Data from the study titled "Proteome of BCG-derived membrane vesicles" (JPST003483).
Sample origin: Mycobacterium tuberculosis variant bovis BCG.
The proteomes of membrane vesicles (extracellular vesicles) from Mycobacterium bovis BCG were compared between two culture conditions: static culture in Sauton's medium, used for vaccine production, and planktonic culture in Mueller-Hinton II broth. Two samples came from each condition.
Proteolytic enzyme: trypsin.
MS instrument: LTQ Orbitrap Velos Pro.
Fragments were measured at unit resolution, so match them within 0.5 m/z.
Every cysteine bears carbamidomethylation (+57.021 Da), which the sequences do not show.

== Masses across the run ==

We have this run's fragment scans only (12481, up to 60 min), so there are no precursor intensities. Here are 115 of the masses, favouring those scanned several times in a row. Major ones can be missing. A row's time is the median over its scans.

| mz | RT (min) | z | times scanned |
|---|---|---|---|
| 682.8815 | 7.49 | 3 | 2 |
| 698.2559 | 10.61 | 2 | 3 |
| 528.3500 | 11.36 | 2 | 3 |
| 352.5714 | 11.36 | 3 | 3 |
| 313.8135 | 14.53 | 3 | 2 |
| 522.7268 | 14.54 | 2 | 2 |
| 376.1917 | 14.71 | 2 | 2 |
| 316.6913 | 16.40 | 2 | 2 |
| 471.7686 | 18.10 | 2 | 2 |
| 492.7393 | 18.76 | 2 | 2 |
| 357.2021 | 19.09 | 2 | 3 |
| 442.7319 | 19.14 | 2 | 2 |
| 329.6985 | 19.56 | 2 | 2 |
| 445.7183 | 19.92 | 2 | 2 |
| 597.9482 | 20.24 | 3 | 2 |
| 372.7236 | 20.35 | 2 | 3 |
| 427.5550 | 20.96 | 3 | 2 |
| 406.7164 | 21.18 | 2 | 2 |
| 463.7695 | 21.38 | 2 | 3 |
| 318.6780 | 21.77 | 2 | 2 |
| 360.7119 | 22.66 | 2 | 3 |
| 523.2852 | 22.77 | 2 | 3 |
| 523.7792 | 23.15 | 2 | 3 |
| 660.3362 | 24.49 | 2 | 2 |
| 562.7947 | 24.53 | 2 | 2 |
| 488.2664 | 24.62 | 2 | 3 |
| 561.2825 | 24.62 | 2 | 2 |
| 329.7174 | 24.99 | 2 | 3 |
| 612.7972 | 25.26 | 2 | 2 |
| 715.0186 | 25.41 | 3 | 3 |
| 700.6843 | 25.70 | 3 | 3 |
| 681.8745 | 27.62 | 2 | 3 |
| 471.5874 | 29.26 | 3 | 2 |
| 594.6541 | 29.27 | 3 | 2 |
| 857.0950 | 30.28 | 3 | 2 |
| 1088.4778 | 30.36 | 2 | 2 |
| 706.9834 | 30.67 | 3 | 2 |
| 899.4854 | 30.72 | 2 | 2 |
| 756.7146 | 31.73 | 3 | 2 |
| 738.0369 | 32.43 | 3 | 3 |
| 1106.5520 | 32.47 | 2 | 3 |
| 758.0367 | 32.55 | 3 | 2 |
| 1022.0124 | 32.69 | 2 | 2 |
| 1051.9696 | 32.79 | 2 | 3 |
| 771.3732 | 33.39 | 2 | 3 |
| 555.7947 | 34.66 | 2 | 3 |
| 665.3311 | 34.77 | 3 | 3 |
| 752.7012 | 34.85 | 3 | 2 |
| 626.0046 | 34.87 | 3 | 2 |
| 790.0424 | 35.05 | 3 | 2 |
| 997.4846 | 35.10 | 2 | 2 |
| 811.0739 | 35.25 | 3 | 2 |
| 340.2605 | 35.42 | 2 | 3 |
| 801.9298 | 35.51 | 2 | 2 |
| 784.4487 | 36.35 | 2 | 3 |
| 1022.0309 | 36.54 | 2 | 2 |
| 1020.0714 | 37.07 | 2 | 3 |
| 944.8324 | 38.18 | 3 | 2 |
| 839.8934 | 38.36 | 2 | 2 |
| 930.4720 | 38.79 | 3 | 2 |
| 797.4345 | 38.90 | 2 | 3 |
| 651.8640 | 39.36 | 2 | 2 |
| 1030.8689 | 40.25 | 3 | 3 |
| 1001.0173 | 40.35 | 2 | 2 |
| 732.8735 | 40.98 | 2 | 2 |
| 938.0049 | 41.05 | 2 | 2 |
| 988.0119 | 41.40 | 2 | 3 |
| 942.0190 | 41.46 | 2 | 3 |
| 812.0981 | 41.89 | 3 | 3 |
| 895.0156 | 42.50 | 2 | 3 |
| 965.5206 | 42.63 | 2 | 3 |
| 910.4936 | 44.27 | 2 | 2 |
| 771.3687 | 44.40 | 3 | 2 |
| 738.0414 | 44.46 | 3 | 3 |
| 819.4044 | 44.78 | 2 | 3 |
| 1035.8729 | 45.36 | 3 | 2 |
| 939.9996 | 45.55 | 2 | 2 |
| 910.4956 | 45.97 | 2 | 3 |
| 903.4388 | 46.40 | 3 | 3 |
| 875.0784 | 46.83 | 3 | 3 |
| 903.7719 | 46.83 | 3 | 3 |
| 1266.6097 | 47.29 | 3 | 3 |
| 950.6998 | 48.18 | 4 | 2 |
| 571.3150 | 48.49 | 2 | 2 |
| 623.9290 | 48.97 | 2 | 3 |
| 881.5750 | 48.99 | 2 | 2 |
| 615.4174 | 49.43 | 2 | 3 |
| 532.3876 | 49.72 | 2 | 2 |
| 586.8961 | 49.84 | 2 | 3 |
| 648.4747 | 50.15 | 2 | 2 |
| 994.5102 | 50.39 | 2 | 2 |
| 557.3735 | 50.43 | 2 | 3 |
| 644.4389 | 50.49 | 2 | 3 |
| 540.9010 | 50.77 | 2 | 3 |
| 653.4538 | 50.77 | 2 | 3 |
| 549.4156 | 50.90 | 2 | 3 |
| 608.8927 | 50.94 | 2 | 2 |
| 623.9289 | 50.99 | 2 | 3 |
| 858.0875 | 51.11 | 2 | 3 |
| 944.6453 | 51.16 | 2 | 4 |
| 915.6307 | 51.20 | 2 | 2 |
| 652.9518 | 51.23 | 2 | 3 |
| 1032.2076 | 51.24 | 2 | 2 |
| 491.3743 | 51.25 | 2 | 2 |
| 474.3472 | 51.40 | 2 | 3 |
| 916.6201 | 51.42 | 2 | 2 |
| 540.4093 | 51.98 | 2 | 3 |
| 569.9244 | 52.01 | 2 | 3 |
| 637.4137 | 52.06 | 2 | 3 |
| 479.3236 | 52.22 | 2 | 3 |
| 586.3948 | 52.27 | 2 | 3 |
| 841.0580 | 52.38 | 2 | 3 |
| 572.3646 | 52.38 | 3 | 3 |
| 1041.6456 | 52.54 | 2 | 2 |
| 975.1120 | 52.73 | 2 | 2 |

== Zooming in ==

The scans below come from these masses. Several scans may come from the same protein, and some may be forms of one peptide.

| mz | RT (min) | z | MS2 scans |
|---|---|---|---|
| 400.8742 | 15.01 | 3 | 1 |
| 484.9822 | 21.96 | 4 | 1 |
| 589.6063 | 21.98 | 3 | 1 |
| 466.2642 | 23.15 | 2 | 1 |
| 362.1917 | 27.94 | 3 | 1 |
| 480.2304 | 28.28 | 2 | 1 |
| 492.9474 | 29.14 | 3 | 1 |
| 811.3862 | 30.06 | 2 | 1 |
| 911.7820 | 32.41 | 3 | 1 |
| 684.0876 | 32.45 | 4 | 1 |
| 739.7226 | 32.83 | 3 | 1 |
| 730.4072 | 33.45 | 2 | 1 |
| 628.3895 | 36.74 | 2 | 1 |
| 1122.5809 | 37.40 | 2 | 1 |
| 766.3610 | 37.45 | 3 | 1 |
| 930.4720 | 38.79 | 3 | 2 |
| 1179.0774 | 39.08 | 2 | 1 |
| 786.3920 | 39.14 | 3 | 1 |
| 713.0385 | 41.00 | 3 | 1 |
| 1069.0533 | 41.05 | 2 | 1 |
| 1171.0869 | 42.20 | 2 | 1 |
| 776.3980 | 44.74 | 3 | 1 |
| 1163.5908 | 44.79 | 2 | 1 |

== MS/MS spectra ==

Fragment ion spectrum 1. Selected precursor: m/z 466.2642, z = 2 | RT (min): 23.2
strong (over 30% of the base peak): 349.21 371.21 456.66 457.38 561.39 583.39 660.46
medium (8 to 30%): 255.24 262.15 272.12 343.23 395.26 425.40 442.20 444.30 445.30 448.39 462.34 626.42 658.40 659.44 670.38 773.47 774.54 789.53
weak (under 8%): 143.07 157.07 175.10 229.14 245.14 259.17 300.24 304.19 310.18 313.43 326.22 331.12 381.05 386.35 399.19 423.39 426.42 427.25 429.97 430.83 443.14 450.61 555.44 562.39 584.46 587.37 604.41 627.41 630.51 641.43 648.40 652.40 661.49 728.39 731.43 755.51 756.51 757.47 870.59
Explained peaks: {"175.10": "y1", "262.15": "y2", "349.21": "y3", "462.34": "y4", "561.39": "y5", "660.46": "y6", "789.53": "y7", "395.26": "y7++", "143.07": "b2", "272.12": "b3", "371.21": "b4", "583.39": "b6", "670.38": "b7", "757.47": "b8", "245.14": "y2-NH3", "444.30": "y4-H2O", "652.40": "b7-H2O", "343.23": "a4", "457.38": "p-H2O++", "562.39": "y5 M+1", "584.46": "b6 M+1", "661.49": "y6 M+1"}
Candidates: {"AAEVVLSSR": "99%"}

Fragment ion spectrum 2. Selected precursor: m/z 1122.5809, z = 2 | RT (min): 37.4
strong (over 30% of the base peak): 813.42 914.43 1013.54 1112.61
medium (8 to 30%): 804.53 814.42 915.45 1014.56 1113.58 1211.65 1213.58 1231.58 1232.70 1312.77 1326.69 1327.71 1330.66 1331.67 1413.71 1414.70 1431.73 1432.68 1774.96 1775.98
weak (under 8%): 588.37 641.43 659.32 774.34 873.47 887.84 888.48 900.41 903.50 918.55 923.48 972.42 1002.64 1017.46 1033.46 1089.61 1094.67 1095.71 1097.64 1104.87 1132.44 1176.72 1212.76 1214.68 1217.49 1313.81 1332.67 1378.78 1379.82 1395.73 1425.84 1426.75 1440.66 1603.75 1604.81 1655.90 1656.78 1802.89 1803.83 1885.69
Explained peaks: {"588.37": "y6", "659.32": "y7", "813.42": "y9", "914.43": "y10", "1013.54": "y11", "1112.61": "y12", "1211.65": "y13", "1326.69": "y14", "1425.84": "y15", "1655.90": "y17", "1802.89": "y18", "918.55": "b8", "1033.46": "b9", "1132.44": "b10", "1231.58": "b11", "1330.66": "b12", "1431.73": "b13", "1656.78": "b16", "1094.67": "y12-H2O", "900.41": "b8-H2O", "1213.58": "b11-H2O", "1312.77": "b12-H2O", "1413.71": "b13-H2O", "814.42": "y9 M+1", "915.45": "y10 M+1", "1014.56": "y11 M+1", "1212.76": "y13 M+1", "1232.70": "b11 M+1", "1313.81": "b12-H2O M+1", "1327.71": "y14 M+1", "1331.67": "b12 M+1", "1426.75": "y15 M+1", "1432.68": "b13 M+1", "1803.83": "y18 M+1"}
Candidates: {"IQSIFDDVDVVVTPGAATGPSR": "99%"}

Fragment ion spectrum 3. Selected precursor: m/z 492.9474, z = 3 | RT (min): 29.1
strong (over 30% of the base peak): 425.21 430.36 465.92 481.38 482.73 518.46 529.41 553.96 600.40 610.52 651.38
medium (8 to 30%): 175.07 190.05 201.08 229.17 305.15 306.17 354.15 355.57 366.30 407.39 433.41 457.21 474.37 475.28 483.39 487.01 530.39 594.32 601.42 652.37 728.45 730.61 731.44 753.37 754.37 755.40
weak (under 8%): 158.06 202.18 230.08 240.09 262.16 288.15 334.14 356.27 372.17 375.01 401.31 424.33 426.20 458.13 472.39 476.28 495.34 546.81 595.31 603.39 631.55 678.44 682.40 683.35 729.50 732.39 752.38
Explained peaks: {"175.07": "y1", "288.15": "y2", "401.31": "y3", "472.39": "y4", "529.41": "y5", "600.40": "y6", "728.45": "y7", "433.41": "y8++", "482.73": "y9++", "518.46": "y10++", "553.96": "y11++", "610.52": "y12++", "407.39": "y12+++", "158.06": "y1-NH3", "240.09": "b2-H2O", "354.15": "b3-NH3", "594.32": "b6-H2O", "366.30": "b7-H2O++", "430.36": "b8-H2O++", "465.92": "b9-H2O++", "487.01": "p-H2O+++", "530.39": "y5 M+1", "595.31": "b6-H2O M+1", "601.42": "y6 M+1", "729.50": "y7 M+1"}
Candidates: {"QELAAVHQAGALLR": "99%"}

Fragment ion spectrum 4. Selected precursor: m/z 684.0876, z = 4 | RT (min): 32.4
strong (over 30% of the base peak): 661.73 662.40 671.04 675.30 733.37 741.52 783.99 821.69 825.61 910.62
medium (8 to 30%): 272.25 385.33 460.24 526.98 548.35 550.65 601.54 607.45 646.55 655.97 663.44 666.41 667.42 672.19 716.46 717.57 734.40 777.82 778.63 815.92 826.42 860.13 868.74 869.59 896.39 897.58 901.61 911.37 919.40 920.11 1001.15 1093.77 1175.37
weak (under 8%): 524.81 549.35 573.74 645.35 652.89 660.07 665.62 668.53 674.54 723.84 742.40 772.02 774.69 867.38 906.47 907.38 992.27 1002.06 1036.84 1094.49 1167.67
Explained peaks: {"272.25": "y2", "385.33": "y3", "548.35": "y4", "662.40": "y5", "733.37": "y6", "896.39": "y7", "660.07": "b12++", "741.52": "b13++", "526.98": "b14+++", "825.61": "b15++", "550.65": "b15+++", "919.40": "b17++", "1001.15": "b18++", "1093.77": "b20++", "1175.37": "b21++", "783.99": "b21+++", "821.69": "b22+++", "645.35": "y5-NH3", "716.46": "y6-NH3", "860.13": "b16-H2O++", "910.62": "b17-H2O++", "549.35": "y4 M+1", "663.44": "y5 M+1", "734.40": "y6 M+1"}
Candidates: {"DLGHDVVVRDPDYPASTYANYLPR": "99%"}

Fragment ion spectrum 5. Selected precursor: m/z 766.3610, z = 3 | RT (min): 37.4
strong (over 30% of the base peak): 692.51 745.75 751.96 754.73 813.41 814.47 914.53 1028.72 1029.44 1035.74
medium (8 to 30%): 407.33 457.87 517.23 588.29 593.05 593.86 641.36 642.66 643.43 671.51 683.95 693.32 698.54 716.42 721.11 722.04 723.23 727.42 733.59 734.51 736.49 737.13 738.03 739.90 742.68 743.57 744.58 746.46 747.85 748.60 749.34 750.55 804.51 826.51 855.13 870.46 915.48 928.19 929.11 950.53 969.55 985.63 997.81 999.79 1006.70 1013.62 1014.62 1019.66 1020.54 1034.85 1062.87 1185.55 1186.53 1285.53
Explained peaks: {"517.23": "y5", "588.29": "y6", "716.42": "y8", "813.41": "y9", "407.33": "y9++", "914.53": "y10", "457.87": "y10++", "1013.62": "y11", "855.13": "y17++", "1028.72": "y20++", "1185.55": "b10", "692.51": "b12++", "641.36": "y7-H2O", "814.47": "y9 M+1", "915.48": "y10 M+1", "1014.62": "y11 M+1", "1186.53": "b10 M+1"}
Candidates: {"IQSIFDDVDVVVTPGAATGPSR, carrying an iron(III) ion in place of three protons (+52.911 Da) at an undetermined site": "40%"}

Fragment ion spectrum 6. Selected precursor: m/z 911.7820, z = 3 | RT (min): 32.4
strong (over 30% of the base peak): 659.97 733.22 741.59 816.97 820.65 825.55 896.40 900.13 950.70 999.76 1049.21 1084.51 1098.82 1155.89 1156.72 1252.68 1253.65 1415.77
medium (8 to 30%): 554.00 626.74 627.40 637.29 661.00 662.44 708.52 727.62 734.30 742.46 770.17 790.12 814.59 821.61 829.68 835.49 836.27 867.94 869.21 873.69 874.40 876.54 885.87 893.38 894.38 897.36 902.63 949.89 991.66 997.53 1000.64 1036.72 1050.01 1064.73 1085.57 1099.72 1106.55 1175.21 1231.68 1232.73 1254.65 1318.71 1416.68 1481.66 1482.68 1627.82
The same neutral mass as scan 4, at another charge and at about the same time. Recurring here: that scan's b12++, b13++, b15++, b21++, y5, y6 and y7.
Explained peaks: {"662.44": "y5", "733.22": "y6", "896.40": "y7", "997.53": "y8", "1084.51": "y9", "1252.68": "y11", "1415.77": "y12", "708.52": "y12++", "1627.82": "y14", "814.59": "y14++", "949.89": "y16++", "999.76": "y17++", "1049.21": "y18++", "1098.82": "y19++", "873.69": "y23+++", "637.29": "b6", "835.49": "b8", "991.66": "b9", "1106.55": "b10", "554.00": "b10++", "1318.71": "b12", "659.97": "b12++", "1481.66": "b13", "741.59": "b13++", "790.12": "b14++", "825.55": "b15++", "869.21": "b16++", "1036.72": "b19++", "1175.21": "b21++", "1231.68": "b22++", "1155.89": "y20++ or y10", "734.30": "y6 M+1", "897.36": "y7 M+1", "1085.57": "y9 M+1", "1253.65": "y11 M+1", "1416.68": "y12 M+1", "1482.68": "b13 M+1"}
Candidates: {"DLGHDVVVRDPDYPASTYANYLPR": "99%"}

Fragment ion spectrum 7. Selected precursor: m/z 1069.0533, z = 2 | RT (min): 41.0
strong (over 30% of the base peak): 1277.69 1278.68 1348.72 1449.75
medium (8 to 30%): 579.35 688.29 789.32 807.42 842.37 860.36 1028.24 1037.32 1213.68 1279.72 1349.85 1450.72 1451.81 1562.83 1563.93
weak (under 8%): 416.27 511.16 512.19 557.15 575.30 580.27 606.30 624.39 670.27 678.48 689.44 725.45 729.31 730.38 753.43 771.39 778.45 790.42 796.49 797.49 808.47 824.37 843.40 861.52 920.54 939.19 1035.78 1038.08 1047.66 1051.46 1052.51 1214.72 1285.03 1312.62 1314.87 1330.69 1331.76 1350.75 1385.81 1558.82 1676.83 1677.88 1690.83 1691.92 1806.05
Explained peaks: {"416.27": "y3", "579.35": "y4", "678.48": "y5", "807.42": "y6", "920.54": "y7", "1277.69": "y10", "1348.72": "y11", "1449.75": "y12", "725.45": "y12++", "1562.83": "y13", "1690.83": "y15", "1806.05": "y16", "939.19": "y17++", "575.30": "b6", "688.29": "b7", "789.32": "b8", "860.36": "b9", "1558.82": "b15", "557.15": "b6-H2O", "670.27": "b7-H2O", "771.39": "b8-H2O", "842.37": "b9-H2O", "1312.62": "b13-H2O", "580.27": "y4 M+1", "689.44": "b7 M+1", "808.47": "y6 M+1", "861.52": "b9 M+1", "1278.68": "y10 M+1", "1349.85": "y11 M+1", "1450.72": "y12 M+1", "1563.93": "y13 M+1"}
Candidates: {"M[+15.9949]LADGALTAPM[+15.9949]LLEVYLQR": "99%"}

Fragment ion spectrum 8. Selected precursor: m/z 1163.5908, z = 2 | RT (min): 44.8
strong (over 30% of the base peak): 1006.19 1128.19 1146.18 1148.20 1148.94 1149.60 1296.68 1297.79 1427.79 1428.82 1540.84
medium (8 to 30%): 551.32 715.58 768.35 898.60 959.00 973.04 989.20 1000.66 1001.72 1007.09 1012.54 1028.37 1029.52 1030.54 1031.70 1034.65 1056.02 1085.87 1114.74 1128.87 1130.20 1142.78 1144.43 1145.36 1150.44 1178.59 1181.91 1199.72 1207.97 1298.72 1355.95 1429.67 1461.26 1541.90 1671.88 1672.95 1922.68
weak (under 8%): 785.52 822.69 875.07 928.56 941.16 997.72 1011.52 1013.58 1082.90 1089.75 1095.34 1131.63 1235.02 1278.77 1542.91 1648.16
Explained peaks: {"551.32": "y5", "822.69": "y8", "1199.72": "y11", "1296.68": "y12", "1427.79": "y13", "1540.84": "y14", "1671.88": "y15", "1006.19": "y18++", "785.52": "b7", "898.60": "b8", "1029.52": "b9", "1034.65": "y10-H2O", "1278.77": "y12-H2O", "768.35": "b7-NH3", "1011.52": "b9-H2O", "1012.54": "b9-NH3", "1013.58": "b9-NH3 M+1", "1030.54": "b9 M+1", "1297.79": "y12 M+1", "1428.82": "y13 M+1", "1541.90": "y14 M+1", "1672.95": "y15 M+1"}
Candidates: {"TNVPELMIMPFTESLAFGATR selected as M+1": "90%"}

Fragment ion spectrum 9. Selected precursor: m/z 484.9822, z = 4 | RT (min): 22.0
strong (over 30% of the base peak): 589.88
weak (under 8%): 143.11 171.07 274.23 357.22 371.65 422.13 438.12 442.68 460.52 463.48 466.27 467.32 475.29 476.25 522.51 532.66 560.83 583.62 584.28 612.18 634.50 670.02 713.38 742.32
Explained peaks: {"422.13": "y11+++", "522.51": "y14+++", "560.83": "y15+++", "171.07": "b2", "589.88": "b12++ or y16+++"}
Candidates: {"GISDDADAQAHPDRLEAR": "90%"}

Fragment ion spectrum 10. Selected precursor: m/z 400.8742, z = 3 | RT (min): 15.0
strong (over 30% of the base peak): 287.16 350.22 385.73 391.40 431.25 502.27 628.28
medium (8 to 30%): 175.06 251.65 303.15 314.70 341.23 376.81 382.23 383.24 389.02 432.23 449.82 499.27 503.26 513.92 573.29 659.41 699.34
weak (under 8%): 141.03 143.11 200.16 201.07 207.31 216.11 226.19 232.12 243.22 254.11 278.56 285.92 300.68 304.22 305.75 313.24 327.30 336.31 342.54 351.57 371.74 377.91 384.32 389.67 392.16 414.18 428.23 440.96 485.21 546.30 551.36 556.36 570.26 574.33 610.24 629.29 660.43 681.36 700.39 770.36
Explained peaks: {"175.06": "y1", "303.15": "y2", "431.25": "y3", "502.27": "y4", "251.65": "y4++", "573.29": "y5", "287.16": "y5++", "428.23": "b4", "499.27": "b5", "628.28": "b6", "314.70": "b6++", "699.34": "b7", "350.22": "b7++", "770.36": "b8", "385.73": "b8++", "449.82": "b9++", "513.92": "b10++", "414.18": "y3-NH3", "485.21": "y4-NH3", "610.24": "b6-H2O", "681.36": "b7-H2O", "341.23": "b7-H2O++", "376.81": "b8-H2O++", "200.16": "a2", "432.23": "y3 M+1", "503.26": "y4 M+1", "574.33": "y5 M+1", "629.29": "b6 M+1", "700.39": "b7 M+1"}
Candidates: {"ARAEAEAAQQR": "99%"}

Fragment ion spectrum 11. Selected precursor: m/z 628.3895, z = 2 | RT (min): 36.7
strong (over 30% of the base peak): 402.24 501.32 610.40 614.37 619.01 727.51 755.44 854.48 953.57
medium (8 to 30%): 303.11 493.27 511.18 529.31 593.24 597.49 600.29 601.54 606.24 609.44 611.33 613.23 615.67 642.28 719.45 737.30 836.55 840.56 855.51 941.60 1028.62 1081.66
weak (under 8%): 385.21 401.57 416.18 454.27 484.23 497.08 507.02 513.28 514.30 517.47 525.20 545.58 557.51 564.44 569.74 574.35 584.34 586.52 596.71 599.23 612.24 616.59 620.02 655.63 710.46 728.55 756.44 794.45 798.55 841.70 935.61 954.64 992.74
Explained peaks: {"303.11": "y2", "402.24": "y3", "501.32": "y4", "614.37": "y5", "727.51": "y6", "840.56": "y7", "941.60": "y8", "1028.62": "y9", "564.44": "y10++", "416.18": "b5", "529.31": "b6", "642.28": "b7", "755.44": "b8", "854.48": "b9", "953.57": "b10", "1081.66": "b11", "385.21": "y3-NH3", "484.23": "y4-NH3", "710.46": "y6-NH3", "511.18": "b6-H2O", "836.55": "b9-H2O", "935.61": "b10-H2O", "619.01": "p-H2O++", "728.55": "y6 M+1", "756.44": "b8 M+1", "841.70": "y7 M+1", "855.51": "b9 M+1", "954.64": "b10 M+1"}
Candidates: {"GAVSTLLLVVQR": "99%"}

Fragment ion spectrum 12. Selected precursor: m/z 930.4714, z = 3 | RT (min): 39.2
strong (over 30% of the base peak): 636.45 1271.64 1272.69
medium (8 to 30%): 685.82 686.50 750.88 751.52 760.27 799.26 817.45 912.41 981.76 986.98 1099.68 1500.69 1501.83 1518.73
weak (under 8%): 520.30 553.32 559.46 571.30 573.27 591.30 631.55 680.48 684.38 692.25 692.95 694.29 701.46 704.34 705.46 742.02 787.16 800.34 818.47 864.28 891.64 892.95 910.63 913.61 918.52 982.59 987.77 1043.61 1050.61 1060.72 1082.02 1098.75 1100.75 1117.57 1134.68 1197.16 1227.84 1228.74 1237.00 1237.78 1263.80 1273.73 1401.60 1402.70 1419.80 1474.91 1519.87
Explained peaks: {"891.64": "y9", "1117.57": "y11", "1271.64": "y13", "636.45": "y13++", "685.82": "y14++", "787.16": "y16++", "986.98": "y20++", "520.30": "b5", "591.30": "b6", "704.34": "b7", "817.45": "b8", "1419.80": "b14", "1518.73": "b15", "760.27": "b15++", "573.27": "b6-H2O", "912.41": "b9-H2O", "1500.69": "b15-H2O", "750.88": "b15-H2O++", "799.26": "b8-H2O or b16-H2O++", "818.47": "b8 M+1", "913.61": "b9-H2O M+1", "1501.83": "b15-H2O M+1", "1519.87": "b15 M+1"}
Candidates: {"SVM[+15.9949]DAALLLDATTTVPGPEGEFVAAAAR": "90%"}

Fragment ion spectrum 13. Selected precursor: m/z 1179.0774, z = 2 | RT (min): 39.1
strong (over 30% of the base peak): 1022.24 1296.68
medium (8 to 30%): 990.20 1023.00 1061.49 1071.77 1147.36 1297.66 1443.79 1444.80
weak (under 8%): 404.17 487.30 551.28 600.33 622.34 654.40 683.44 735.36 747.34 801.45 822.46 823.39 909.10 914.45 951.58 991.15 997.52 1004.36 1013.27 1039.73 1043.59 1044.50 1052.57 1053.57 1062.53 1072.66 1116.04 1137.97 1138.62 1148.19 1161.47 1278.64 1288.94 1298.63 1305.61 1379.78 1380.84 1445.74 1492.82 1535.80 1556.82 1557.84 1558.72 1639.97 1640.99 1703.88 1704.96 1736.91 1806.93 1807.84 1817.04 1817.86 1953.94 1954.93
Explained peaks: {"404.17": "y4", "551.28": "y5", "622.34": "y6", "735.36": "y7", "822.46": "y8", "951.58": "y9", "1052.57": "y10", "1296.68": "y12", "1443.79": "y13", "1556.82": "y14", "1703.88": "y15", "1817.04": "y16", "1022.24": "y18++", "1071.77": "y19++", "654.40": "b6", "801.45": "b7", "914.45": "b8", "1061.49": "b9", "1305.61": "b11", "1535.80": "b13", "1806.93": "b16", "1953.94": "b17", "1278.64": "y12-H2O", "1043.59": "b9-H2O", "1044.50": "b9-NH3", "823.39": "y8 M+1", "1053.57": "y10 M+1", "1062.53": "b9 M+1", "1297.66": "y12 M+1", "1444.80": "y13 M+1", "1557.84": "y14 M+1", "1704.96": "y15 M+1", "1807.84": "b16 M+1", "1817.86": "y16 M+1", "1954.93": "b17 M+1"}
Candidates: {"TNVPELM[+15.9949]IM[+15.9949]PFTESLAFGATR": "99%"}

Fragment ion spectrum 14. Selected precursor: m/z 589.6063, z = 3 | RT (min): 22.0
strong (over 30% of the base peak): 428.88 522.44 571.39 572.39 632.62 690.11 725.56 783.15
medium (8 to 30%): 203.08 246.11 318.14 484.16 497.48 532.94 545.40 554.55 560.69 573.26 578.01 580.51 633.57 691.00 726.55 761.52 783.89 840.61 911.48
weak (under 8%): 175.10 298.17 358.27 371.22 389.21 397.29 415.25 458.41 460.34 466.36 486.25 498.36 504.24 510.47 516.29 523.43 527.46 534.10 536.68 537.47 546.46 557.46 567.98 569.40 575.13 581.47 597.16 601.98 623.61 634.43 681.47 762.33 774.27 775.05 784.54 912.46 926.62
Explained peaks: {"246.11": "y2", "428.88": "y7++", "497.48": "y8++", "532.94": "y9++", "632.62": "y11++", "690.11": "y12++", "725.56": "y13++", "484.16": "y13+++", "783.15": "y14++", "522.44": "y14+++", "840.61": "y15++", "560.69": "y15+++", "203.08": "b2", "318.14": "b3", "389.21": "b4", "504.24": "b5", "575.13": "b6", "774.27": "b8", "911.48": "b9", "761.52": "b14++", "486.25": "b5-H2O", "912.46": "b9 M+1"}
Candidates: {"SDDADAQAHPDRLEAR": "99%"}

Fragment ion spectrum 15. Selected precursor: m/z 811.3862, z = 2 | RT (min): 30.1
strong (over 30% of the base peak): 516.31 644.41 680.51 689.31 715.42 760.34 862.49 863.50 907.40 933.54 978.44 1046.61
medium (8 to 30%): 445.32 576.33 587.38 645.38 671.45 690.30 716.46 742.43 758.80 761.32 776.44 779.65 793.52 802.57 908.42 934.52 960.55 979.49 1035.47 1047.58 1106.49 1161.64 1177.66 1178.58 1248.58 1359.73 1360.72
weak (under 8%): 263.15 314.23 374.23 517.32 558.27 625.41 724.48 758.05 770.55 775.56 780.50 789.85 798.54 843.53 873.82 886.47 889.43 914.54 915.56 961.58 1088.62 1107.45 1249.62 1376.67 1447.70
Explained peaks: {"374.23": "y3", "445.32": "y4", "516.31": "y5", "587.38": "y6", "644.41": "y7", "715.42": "y8", "862.49": "y9", "933.54": "y10", "1046.61": "y11", "1161.64": "y12", "1359.73": "y14", "680.51": "y14++", "263.15": "b2", "576.33": "b5", "689.31": "b6", "760.34": "b7", "907.40": "b8", "978.44": "b9", "1035.47": "b10", "1106.49": "b11", "1177.66": "b12", "1248.58": "b13", "1376.67": "b14", "1447.70": "b15", "558.27": "b5-H2O", "742.43": "b7-H2O", "889.43": "b8-H2O", "1088.62": "b11-H2O", "671.45": "b6-H2O or y14-H2O++", "802.57": "p-H2O++", "517.32": "y5 M+1", "645.38": "y7 M+1", "690.30": "b6 M+1", "716.46": "y8 M+1", "761.32": "b7 M+1", "863.50": "y9 M+1", "908.42": "b8 M+1", "934.52": "y10 M+1", "979.49": "b9 M+1", "1047.58": "y11 M+1", "1107.45": "b11 M+1", "1178.58": "b12 M+1", "1249.62": "b13 M+1", "1360.72": "y14 M+1"}
Candidates: {"M[+15.9949]DPTDLAFAGAAAQAR": "99%"}

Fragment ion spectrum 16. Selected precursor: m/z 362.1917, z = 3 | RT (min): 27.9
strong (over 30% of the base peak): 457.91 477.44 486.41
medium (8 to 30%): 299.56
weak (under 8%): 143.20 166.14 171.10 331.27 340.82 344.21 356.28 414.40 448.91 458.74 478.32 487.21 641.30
Explained peaks: {"331.27": "y2", "166.14": "y2++", "340.82": "y5++", "414.40": "y6++", "457.91": "y7++", "486.41": "y8++", "171.10": "b2", "448.91": "y7-H2O++", "299.56": "y7-H2O+++", "477.44": "y8-H2O++", "143.20": "a2", "356.28": "p-H2O+++"}
Candidates: {"LGSFFSDRR": "99%"}

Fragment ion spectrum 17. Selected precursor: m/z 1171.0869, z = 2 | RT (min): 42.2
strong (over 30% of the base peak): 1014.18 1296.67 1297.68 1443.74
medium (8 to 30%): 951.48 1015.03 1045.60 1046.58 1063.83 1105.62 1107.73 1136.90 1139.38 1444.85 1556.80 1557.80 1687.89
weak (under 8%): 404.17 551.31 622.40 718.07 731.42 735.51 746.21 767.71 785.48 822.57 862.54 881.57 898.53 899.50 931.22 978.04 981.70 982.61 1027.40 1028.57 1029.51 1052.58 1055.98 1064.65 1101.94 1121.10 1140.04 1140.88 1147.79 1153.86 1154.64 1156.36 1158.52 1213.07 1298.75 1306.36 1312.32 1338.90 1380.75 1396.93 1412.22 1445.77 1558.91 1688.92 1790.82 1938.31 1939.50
Relative to scan 13, this peptide measures about 15.98 Da lighter. Recurring here: scan 13's y6, y7, y8, y9, y10, y12, y13 and y14. Shifted by that mass: that scan's b7 to 785.48, b8 to 898.53, b9 to 1045.60, b16 to 1790.82, y15 to 1687.89.
Explained peaks: {"404.17": "y4", "551.31": "y5", "622.40": "y6", "735.51": "y7", "822.57": "y8", "951.48": "y9", "1052.58": "y10", "1296.67": "y12", "1443.74": "y13", "1556.80": "y14", "1687.89": "y15", "1014.18": "y18++", "1063.83": "y19++", "785.48": "b7", "898.53": "b8", "1045.60": "b9", "1790.82": "b16", "881.57": "b8-NH3", "1027.40": "b9-H2O", "1028.57": "b9-NH3", "1046.58": "b9 M+1", "1297.68": "y12 M+1", "1444.85": "y13 M+1", "1557.80": "y14 M+1", "1688.92": "y15 M+1"}
Candidates: {"TNVPELMIM[+15.9949]PFTESLAFGATR": "99%"}

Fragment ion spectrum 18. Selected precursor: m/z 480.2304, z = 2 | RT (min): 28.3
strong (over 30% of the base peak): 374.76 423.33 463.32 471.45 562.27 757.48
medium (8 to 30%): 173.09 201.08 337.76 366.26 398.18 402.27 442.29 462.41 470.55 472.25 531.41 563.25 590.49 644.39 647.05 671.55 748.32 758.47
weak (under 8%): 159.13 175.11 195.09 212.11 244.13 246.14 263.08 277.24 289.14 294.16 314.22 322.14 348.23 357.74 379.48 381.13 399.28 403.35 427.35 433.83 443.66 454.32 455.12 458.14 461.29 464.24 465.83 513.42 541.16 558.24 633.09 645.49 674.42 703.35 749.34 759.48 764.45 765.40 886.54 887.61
Explained peaks: {"175.11": "y1", "289.14": "y2", "402.27": "y3", "562.27": "y4", "748.32": "y5", "374.76": "y5++", "423.33": "y6++", "212.11": "b2", "398.18": "b3", "558.24": "b4", "195.09": "b2-NH3", "381.13": "b3-NH3", "541.16": "b4-NH3", "471.45": "p-H2O++", "159.13": "imm W", "399.28": "b3 M+1", "403.35": "y3 M+1", "563.25": "y4 M+1", "749.34": "y5 M+1"}
Candidates: {"NPWCLNR": "99%"}

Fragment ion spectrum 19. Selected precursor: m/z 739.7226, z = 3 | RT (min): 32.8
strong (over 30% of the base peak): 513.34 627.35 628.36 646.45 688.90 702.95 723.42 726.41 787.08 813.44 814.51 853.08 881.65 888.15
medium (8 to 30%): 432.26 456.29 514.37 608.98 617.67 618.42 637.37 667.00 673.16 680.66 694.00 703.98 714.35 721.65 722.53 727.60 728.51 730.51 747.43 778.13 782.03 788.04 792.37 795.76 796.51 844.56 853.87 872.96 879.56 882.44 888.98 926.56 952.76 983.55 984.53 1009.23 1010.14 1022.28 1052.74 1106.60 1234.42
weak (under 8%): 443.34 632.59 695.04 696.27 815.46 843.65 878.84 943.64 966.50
Explained peaks: {"456.29": "y4", "513.34": "y5", "627.35": "y6", "726.41": "y7", "813.44": "y8", "926.56": "y9", "983.55": "y10", "888.15": "y17++", "952.76": "y18++", "1009.23": "y19++", "1052.74": "y20++", "443.34": "b4", "792.37": "b7", "1106.60": "b10", "617.67": "b11++", "646.45": "b12++", "702.95": "b13++", "795.76": "b15++", "853.08": "b16++", "881.65": "b17++", "1022.28": "b20++", "966.50": "y10-NH3", "943.64": "y18-H2O++", "608.98": "b11-H2O++", "637.37": "b12-H2O++", "694.00": "b13-H2O++", "787.08": "b15-H2O++", "514.37": "y5 M+1", "628.36": "y6 M+1", "727.60": "y7 M+1", "814.51": "y8 M+1", "984.53": "y10 M+1"}
Candidates: {"ISLEPHDGAWQGLSVNGPIAR": "99%"}

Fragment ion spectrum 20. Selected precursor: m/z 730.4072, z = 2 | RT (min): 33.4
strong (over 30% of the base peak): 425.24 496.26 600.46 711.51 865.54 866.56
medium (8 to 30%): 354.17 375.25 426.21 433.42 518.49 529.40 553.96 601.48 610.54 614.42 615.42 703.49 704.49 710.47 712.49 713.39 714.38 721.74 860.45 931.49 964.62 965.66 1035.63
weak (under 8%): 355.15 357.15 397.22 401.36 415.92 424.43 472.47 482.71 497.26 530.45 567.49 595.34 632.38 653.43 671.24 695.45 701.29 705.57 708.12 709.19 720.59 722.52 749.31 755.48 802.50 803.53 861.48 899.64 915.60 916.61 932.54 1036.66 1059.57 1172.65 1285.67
Against scan 3, the neutral mass is about 17.02 Da lighter. The peaks in common include scan 3's y3, y4, y5, y6, y8++, y10++, y11++ and y12++.
Explained peaks: {"401.36": "y3", "472.47": "y4", "529.40": "y5", "600.46": "y6", "865.54": "y8", "433.42": "y8++", "964.62": "y9", "1035.63": "y10", "518.49": "y10++", "553.96": "y11++", "610.54": "y12++", "354.17": "b3", "425.24": "b4", "496.26": "b5", "595.34": "b6", "860.45": "b8", "931.49": "b9", "1059.57": "b11", "1172.65": "b12", "1285.67": "b13", "710.47": "y7-H2O", "397.22": "a4", "567.49": "a6", "721.74": "p-H2O++", "355.15": "b3 M+1", "426.21": "b4 M+1", "497.26": "b5 M+1", "530.45": "y5 M+1", "601.48": "y6 M+1", "861.48": "b8 M+1", "866.56": "y8 M+1", "932.54": "b9 M+1", "965.66": "y9 M+1", "1036.66": "y10 M+1"}
Candidates: {"[-17.0265]-QELAAVHQAGALLR": "99%"}

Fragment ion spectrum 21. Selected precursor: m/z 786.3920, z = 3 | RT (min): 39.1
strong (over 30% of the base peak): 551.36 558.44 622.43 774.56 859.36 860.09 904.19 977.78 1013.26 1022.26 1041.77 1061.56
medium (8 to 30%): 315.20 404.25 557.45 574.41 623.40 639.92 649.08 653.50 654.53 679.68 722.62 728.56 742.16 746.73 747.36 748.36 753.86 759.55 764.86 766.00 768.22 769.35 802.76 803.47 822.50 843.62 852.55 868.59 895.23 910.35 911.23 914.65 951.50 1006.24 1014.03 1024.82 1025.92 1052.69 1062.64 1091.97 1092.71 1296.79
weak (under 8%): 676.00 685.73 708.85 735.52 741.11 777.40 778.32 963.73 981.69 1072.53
Same neutral mass as scan 13, in a different charge state and at about the same time. Shared peaks include scan 13's y5, y6, y7, y8, y9, y10, y12 and y18++.
Explained peaks: {"404.25": "y4", "551.36": "y5", "622.43": "y6", "735.52": "y7", "822.50": "y8", "951.50": "y9", "1052.69": "y10", "1296.79": "y12", "649.08": "y12++", "722.62": "y13++", "852.55": "y15++", "1022.26": "y18++", "315.20": "b3", "654.53": "b6", "914.65": "b8", "1061.56": "b9", "653.50": "b11++", "868.59": "b15++", "904.19": "b16++", "977.78": "b17++", "1006.24": "b18++", "1041.77": "b19++", "1091.97": "b20++", "639.92": "y12-H2O++", "843.62": "y15-H2O++", "759.55": "b13-H2O++", "859.36": "b15-H2O++", "623.40": "y6 M+1", "1062.64": "b9 M+1"}
Candidates: {"TNVPELM[+15.9949]IM[+15.9949]PFTESLAFGATR": "99%"}

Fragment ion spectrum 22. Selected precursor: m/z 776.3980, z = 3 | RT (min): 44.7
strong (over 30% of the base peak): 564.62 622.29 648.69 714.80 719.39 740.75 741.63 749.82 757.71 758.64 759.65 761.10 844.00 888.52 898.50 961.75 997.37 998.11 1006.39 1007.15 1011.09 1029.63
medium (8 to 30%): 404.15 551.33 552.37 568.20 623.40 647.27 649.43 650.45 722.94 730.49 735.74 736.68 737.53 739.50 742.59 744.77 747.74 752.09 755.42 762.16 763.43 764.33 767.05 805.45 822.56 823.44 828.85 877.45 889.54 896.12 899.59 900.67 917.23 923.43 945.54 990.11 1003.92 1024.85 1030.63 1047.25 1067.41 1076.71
Explained peaks: {"404.15": "y4", "551.33": "y5", "622.29": "y6", "822.56": "y8", "648.69": "y12++", "714.80": "y13++", "1006.39": "y18++", "898.50": "b8", "1029.63": "b9", "961.75": "b17++", "990.11": "b18++", "805.45": "y8-NH3", "623.40": "y6 M+1", "899.59": "b8 M+1", "1030.63": "b9 M+1"}
Candidates: {"TNVPELMIMPFTESLAFGATR selected as M+2": "90%"}

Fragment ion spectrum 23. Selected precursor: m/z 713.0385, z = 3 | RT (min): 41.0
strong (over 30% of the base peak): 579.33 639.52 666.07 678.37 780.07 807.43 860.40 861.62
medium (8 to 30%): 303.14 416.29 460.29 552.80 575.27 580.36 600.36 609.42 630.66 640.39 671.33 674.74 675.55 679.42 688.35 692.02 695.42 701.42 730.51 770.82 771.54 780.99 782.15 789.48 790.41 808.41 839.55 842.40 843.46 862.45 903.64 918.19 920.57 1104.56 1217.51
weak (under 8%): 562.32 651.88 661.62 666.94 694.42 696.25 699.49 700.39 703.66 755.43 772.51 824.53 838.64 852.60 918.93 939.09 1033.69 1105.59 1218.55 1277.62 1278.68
Same neutral mass as scan 7, at another charge and at about the same time. The peaks in common include that scan's b9, y3, y4, y5, y6, y7, y10 and y17++.
Explained peaks: {"303.14": "y2", "416.29": "y3", "579.33": "y4", "678.37": "y5", "807.43": "y6", "920.57": "y7", "1033.69": "y8", "1277.62": "y10", "639.52": "y10++", "674.74": "y11++", "903.64": "y16++", "939.09": "y17++", "575.27": "b6", "688.35": "b7", "860.40": "b9", "1104.56": "b11", "552.80": "b11++", "1217.51": "b12", "609.42": "b12++", "666.07": "b13++", "730.51": "b14++", "780.07": "b15++", "861.62": "b16++", "918.19": "b17++", "562.32": "y4-NH3", "842.40": "b9-H2O", "600.36": "b12-H2O++", "852.60": "b16-H2O++", "789.48": "b8 or y6-H2O", "580.36": "y4 M+1", "679.42": "y5 M+1", "808.41": "y6 M+1", "843.46": "b9-H2O M+1", "1105.59": "b11 M+1", "1218.55": "b12 M+1", "1278.68": "y10 M+1"}
Candidates: {"M[+15.9949]LADGALTAPM[+15.9949]LLEVYLQR": "99%"}

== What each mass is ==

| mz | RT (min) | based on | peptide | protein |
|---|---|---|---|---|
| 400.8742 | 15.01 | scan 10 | ARAEAEAAQQR | amiB2 |
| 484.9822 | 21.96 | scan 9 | GISDDADAQAHPDRLEAR | amiB2 |
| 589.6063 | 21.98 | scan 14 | SDDADAQAHPDRLEAR | amiB2 |
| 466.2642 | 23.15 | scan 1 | AAEVVLSSR | amiB2 |
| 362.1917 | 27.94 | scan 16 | LGSFFSDRR | amiB2 |
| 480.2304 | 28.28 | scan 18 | NPWCLNR | amiB2 |
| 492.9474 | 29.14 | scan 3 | QELAAVHQAGALLR | amiB2 |
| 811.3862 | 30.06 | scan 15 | M[+15.9949]DPTDLAFAGAAAQAR | amiB2 |
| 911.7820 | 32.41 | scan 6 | DLGHDVVVRDPDYPASTYANYLPR | amiB2 |
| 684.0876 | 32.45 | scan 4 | DLGHDVVVRDPDYPASTYANYLPR | amiB2 |
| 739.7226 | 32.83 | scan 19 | ISLEPHDGAWQGLSVNGPIAR | amiB2 |
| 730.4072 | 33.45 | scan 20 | [-17.0265]-QELAAVHQAGALLR | amiB2 |
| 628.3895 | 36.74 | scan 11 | GAVSTLLLVVQR | amiB2 |
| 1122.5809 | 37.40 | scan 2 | IQSIFDDVDVVVTPGAATGPSR | amiB2 |
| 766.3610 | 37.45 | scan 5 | IQSIFDDVDVVVTPGAATGPSR, carrying an iron(III) ion in place of three protons (+52.911 Da) at an undetermined site (only a guess) | amiB2, if the peptide is right |
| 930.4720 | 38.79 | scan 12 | SVM[+15.9949]DAALLLDATTTVPGPEGEFVAAAAR | amiB2 |
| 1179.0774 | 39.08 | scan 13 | TNVPELM[+15.9949]IM[+15.9949]PFTESLAFGATR | amiB2 |
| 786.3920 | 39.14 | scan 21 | TNVPELM[+15.9949]IM[+15.9949]PFTESLAFGATR | amiB2 |
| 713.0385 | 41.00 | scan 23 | M[+15.9949]LADGALTAPM[+15.9949]LLEVYLQR | amiB2 |
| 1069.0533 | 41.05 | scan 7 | M[+15.9949]LADGALTAPM[+15.9949]LLEVYLQR | amiB2 |
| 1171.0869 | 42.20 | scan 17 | TNVPELMIM[+15.9949]PFTESLAFGATR | amiB2 |
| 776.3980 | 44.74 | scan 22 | TNVPELMIMPFTESLAFGATR selected as M+2 | amiB2 |
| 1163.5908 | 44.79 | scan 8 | TNVPELMIMPFTESLAFGATR selected as M+1 | amiB2 |

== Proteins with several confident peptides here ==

- Scans 1, 2, 3, 4, 6, 7, 8, 9, 10, 11, 12, 13, 14, 15, 16, 17, 18, 19, 20, 21, 22 and 23: 15 peptides of Putative amidase AmiB2 (amiB2, P9WQ97). These scans cover residues 1-35, 54-64, 123-150, 199-247, 271-308, 312-329, 336-344, 350-380 and 388-399 of its 462 residues. Scan 5 may belong here too.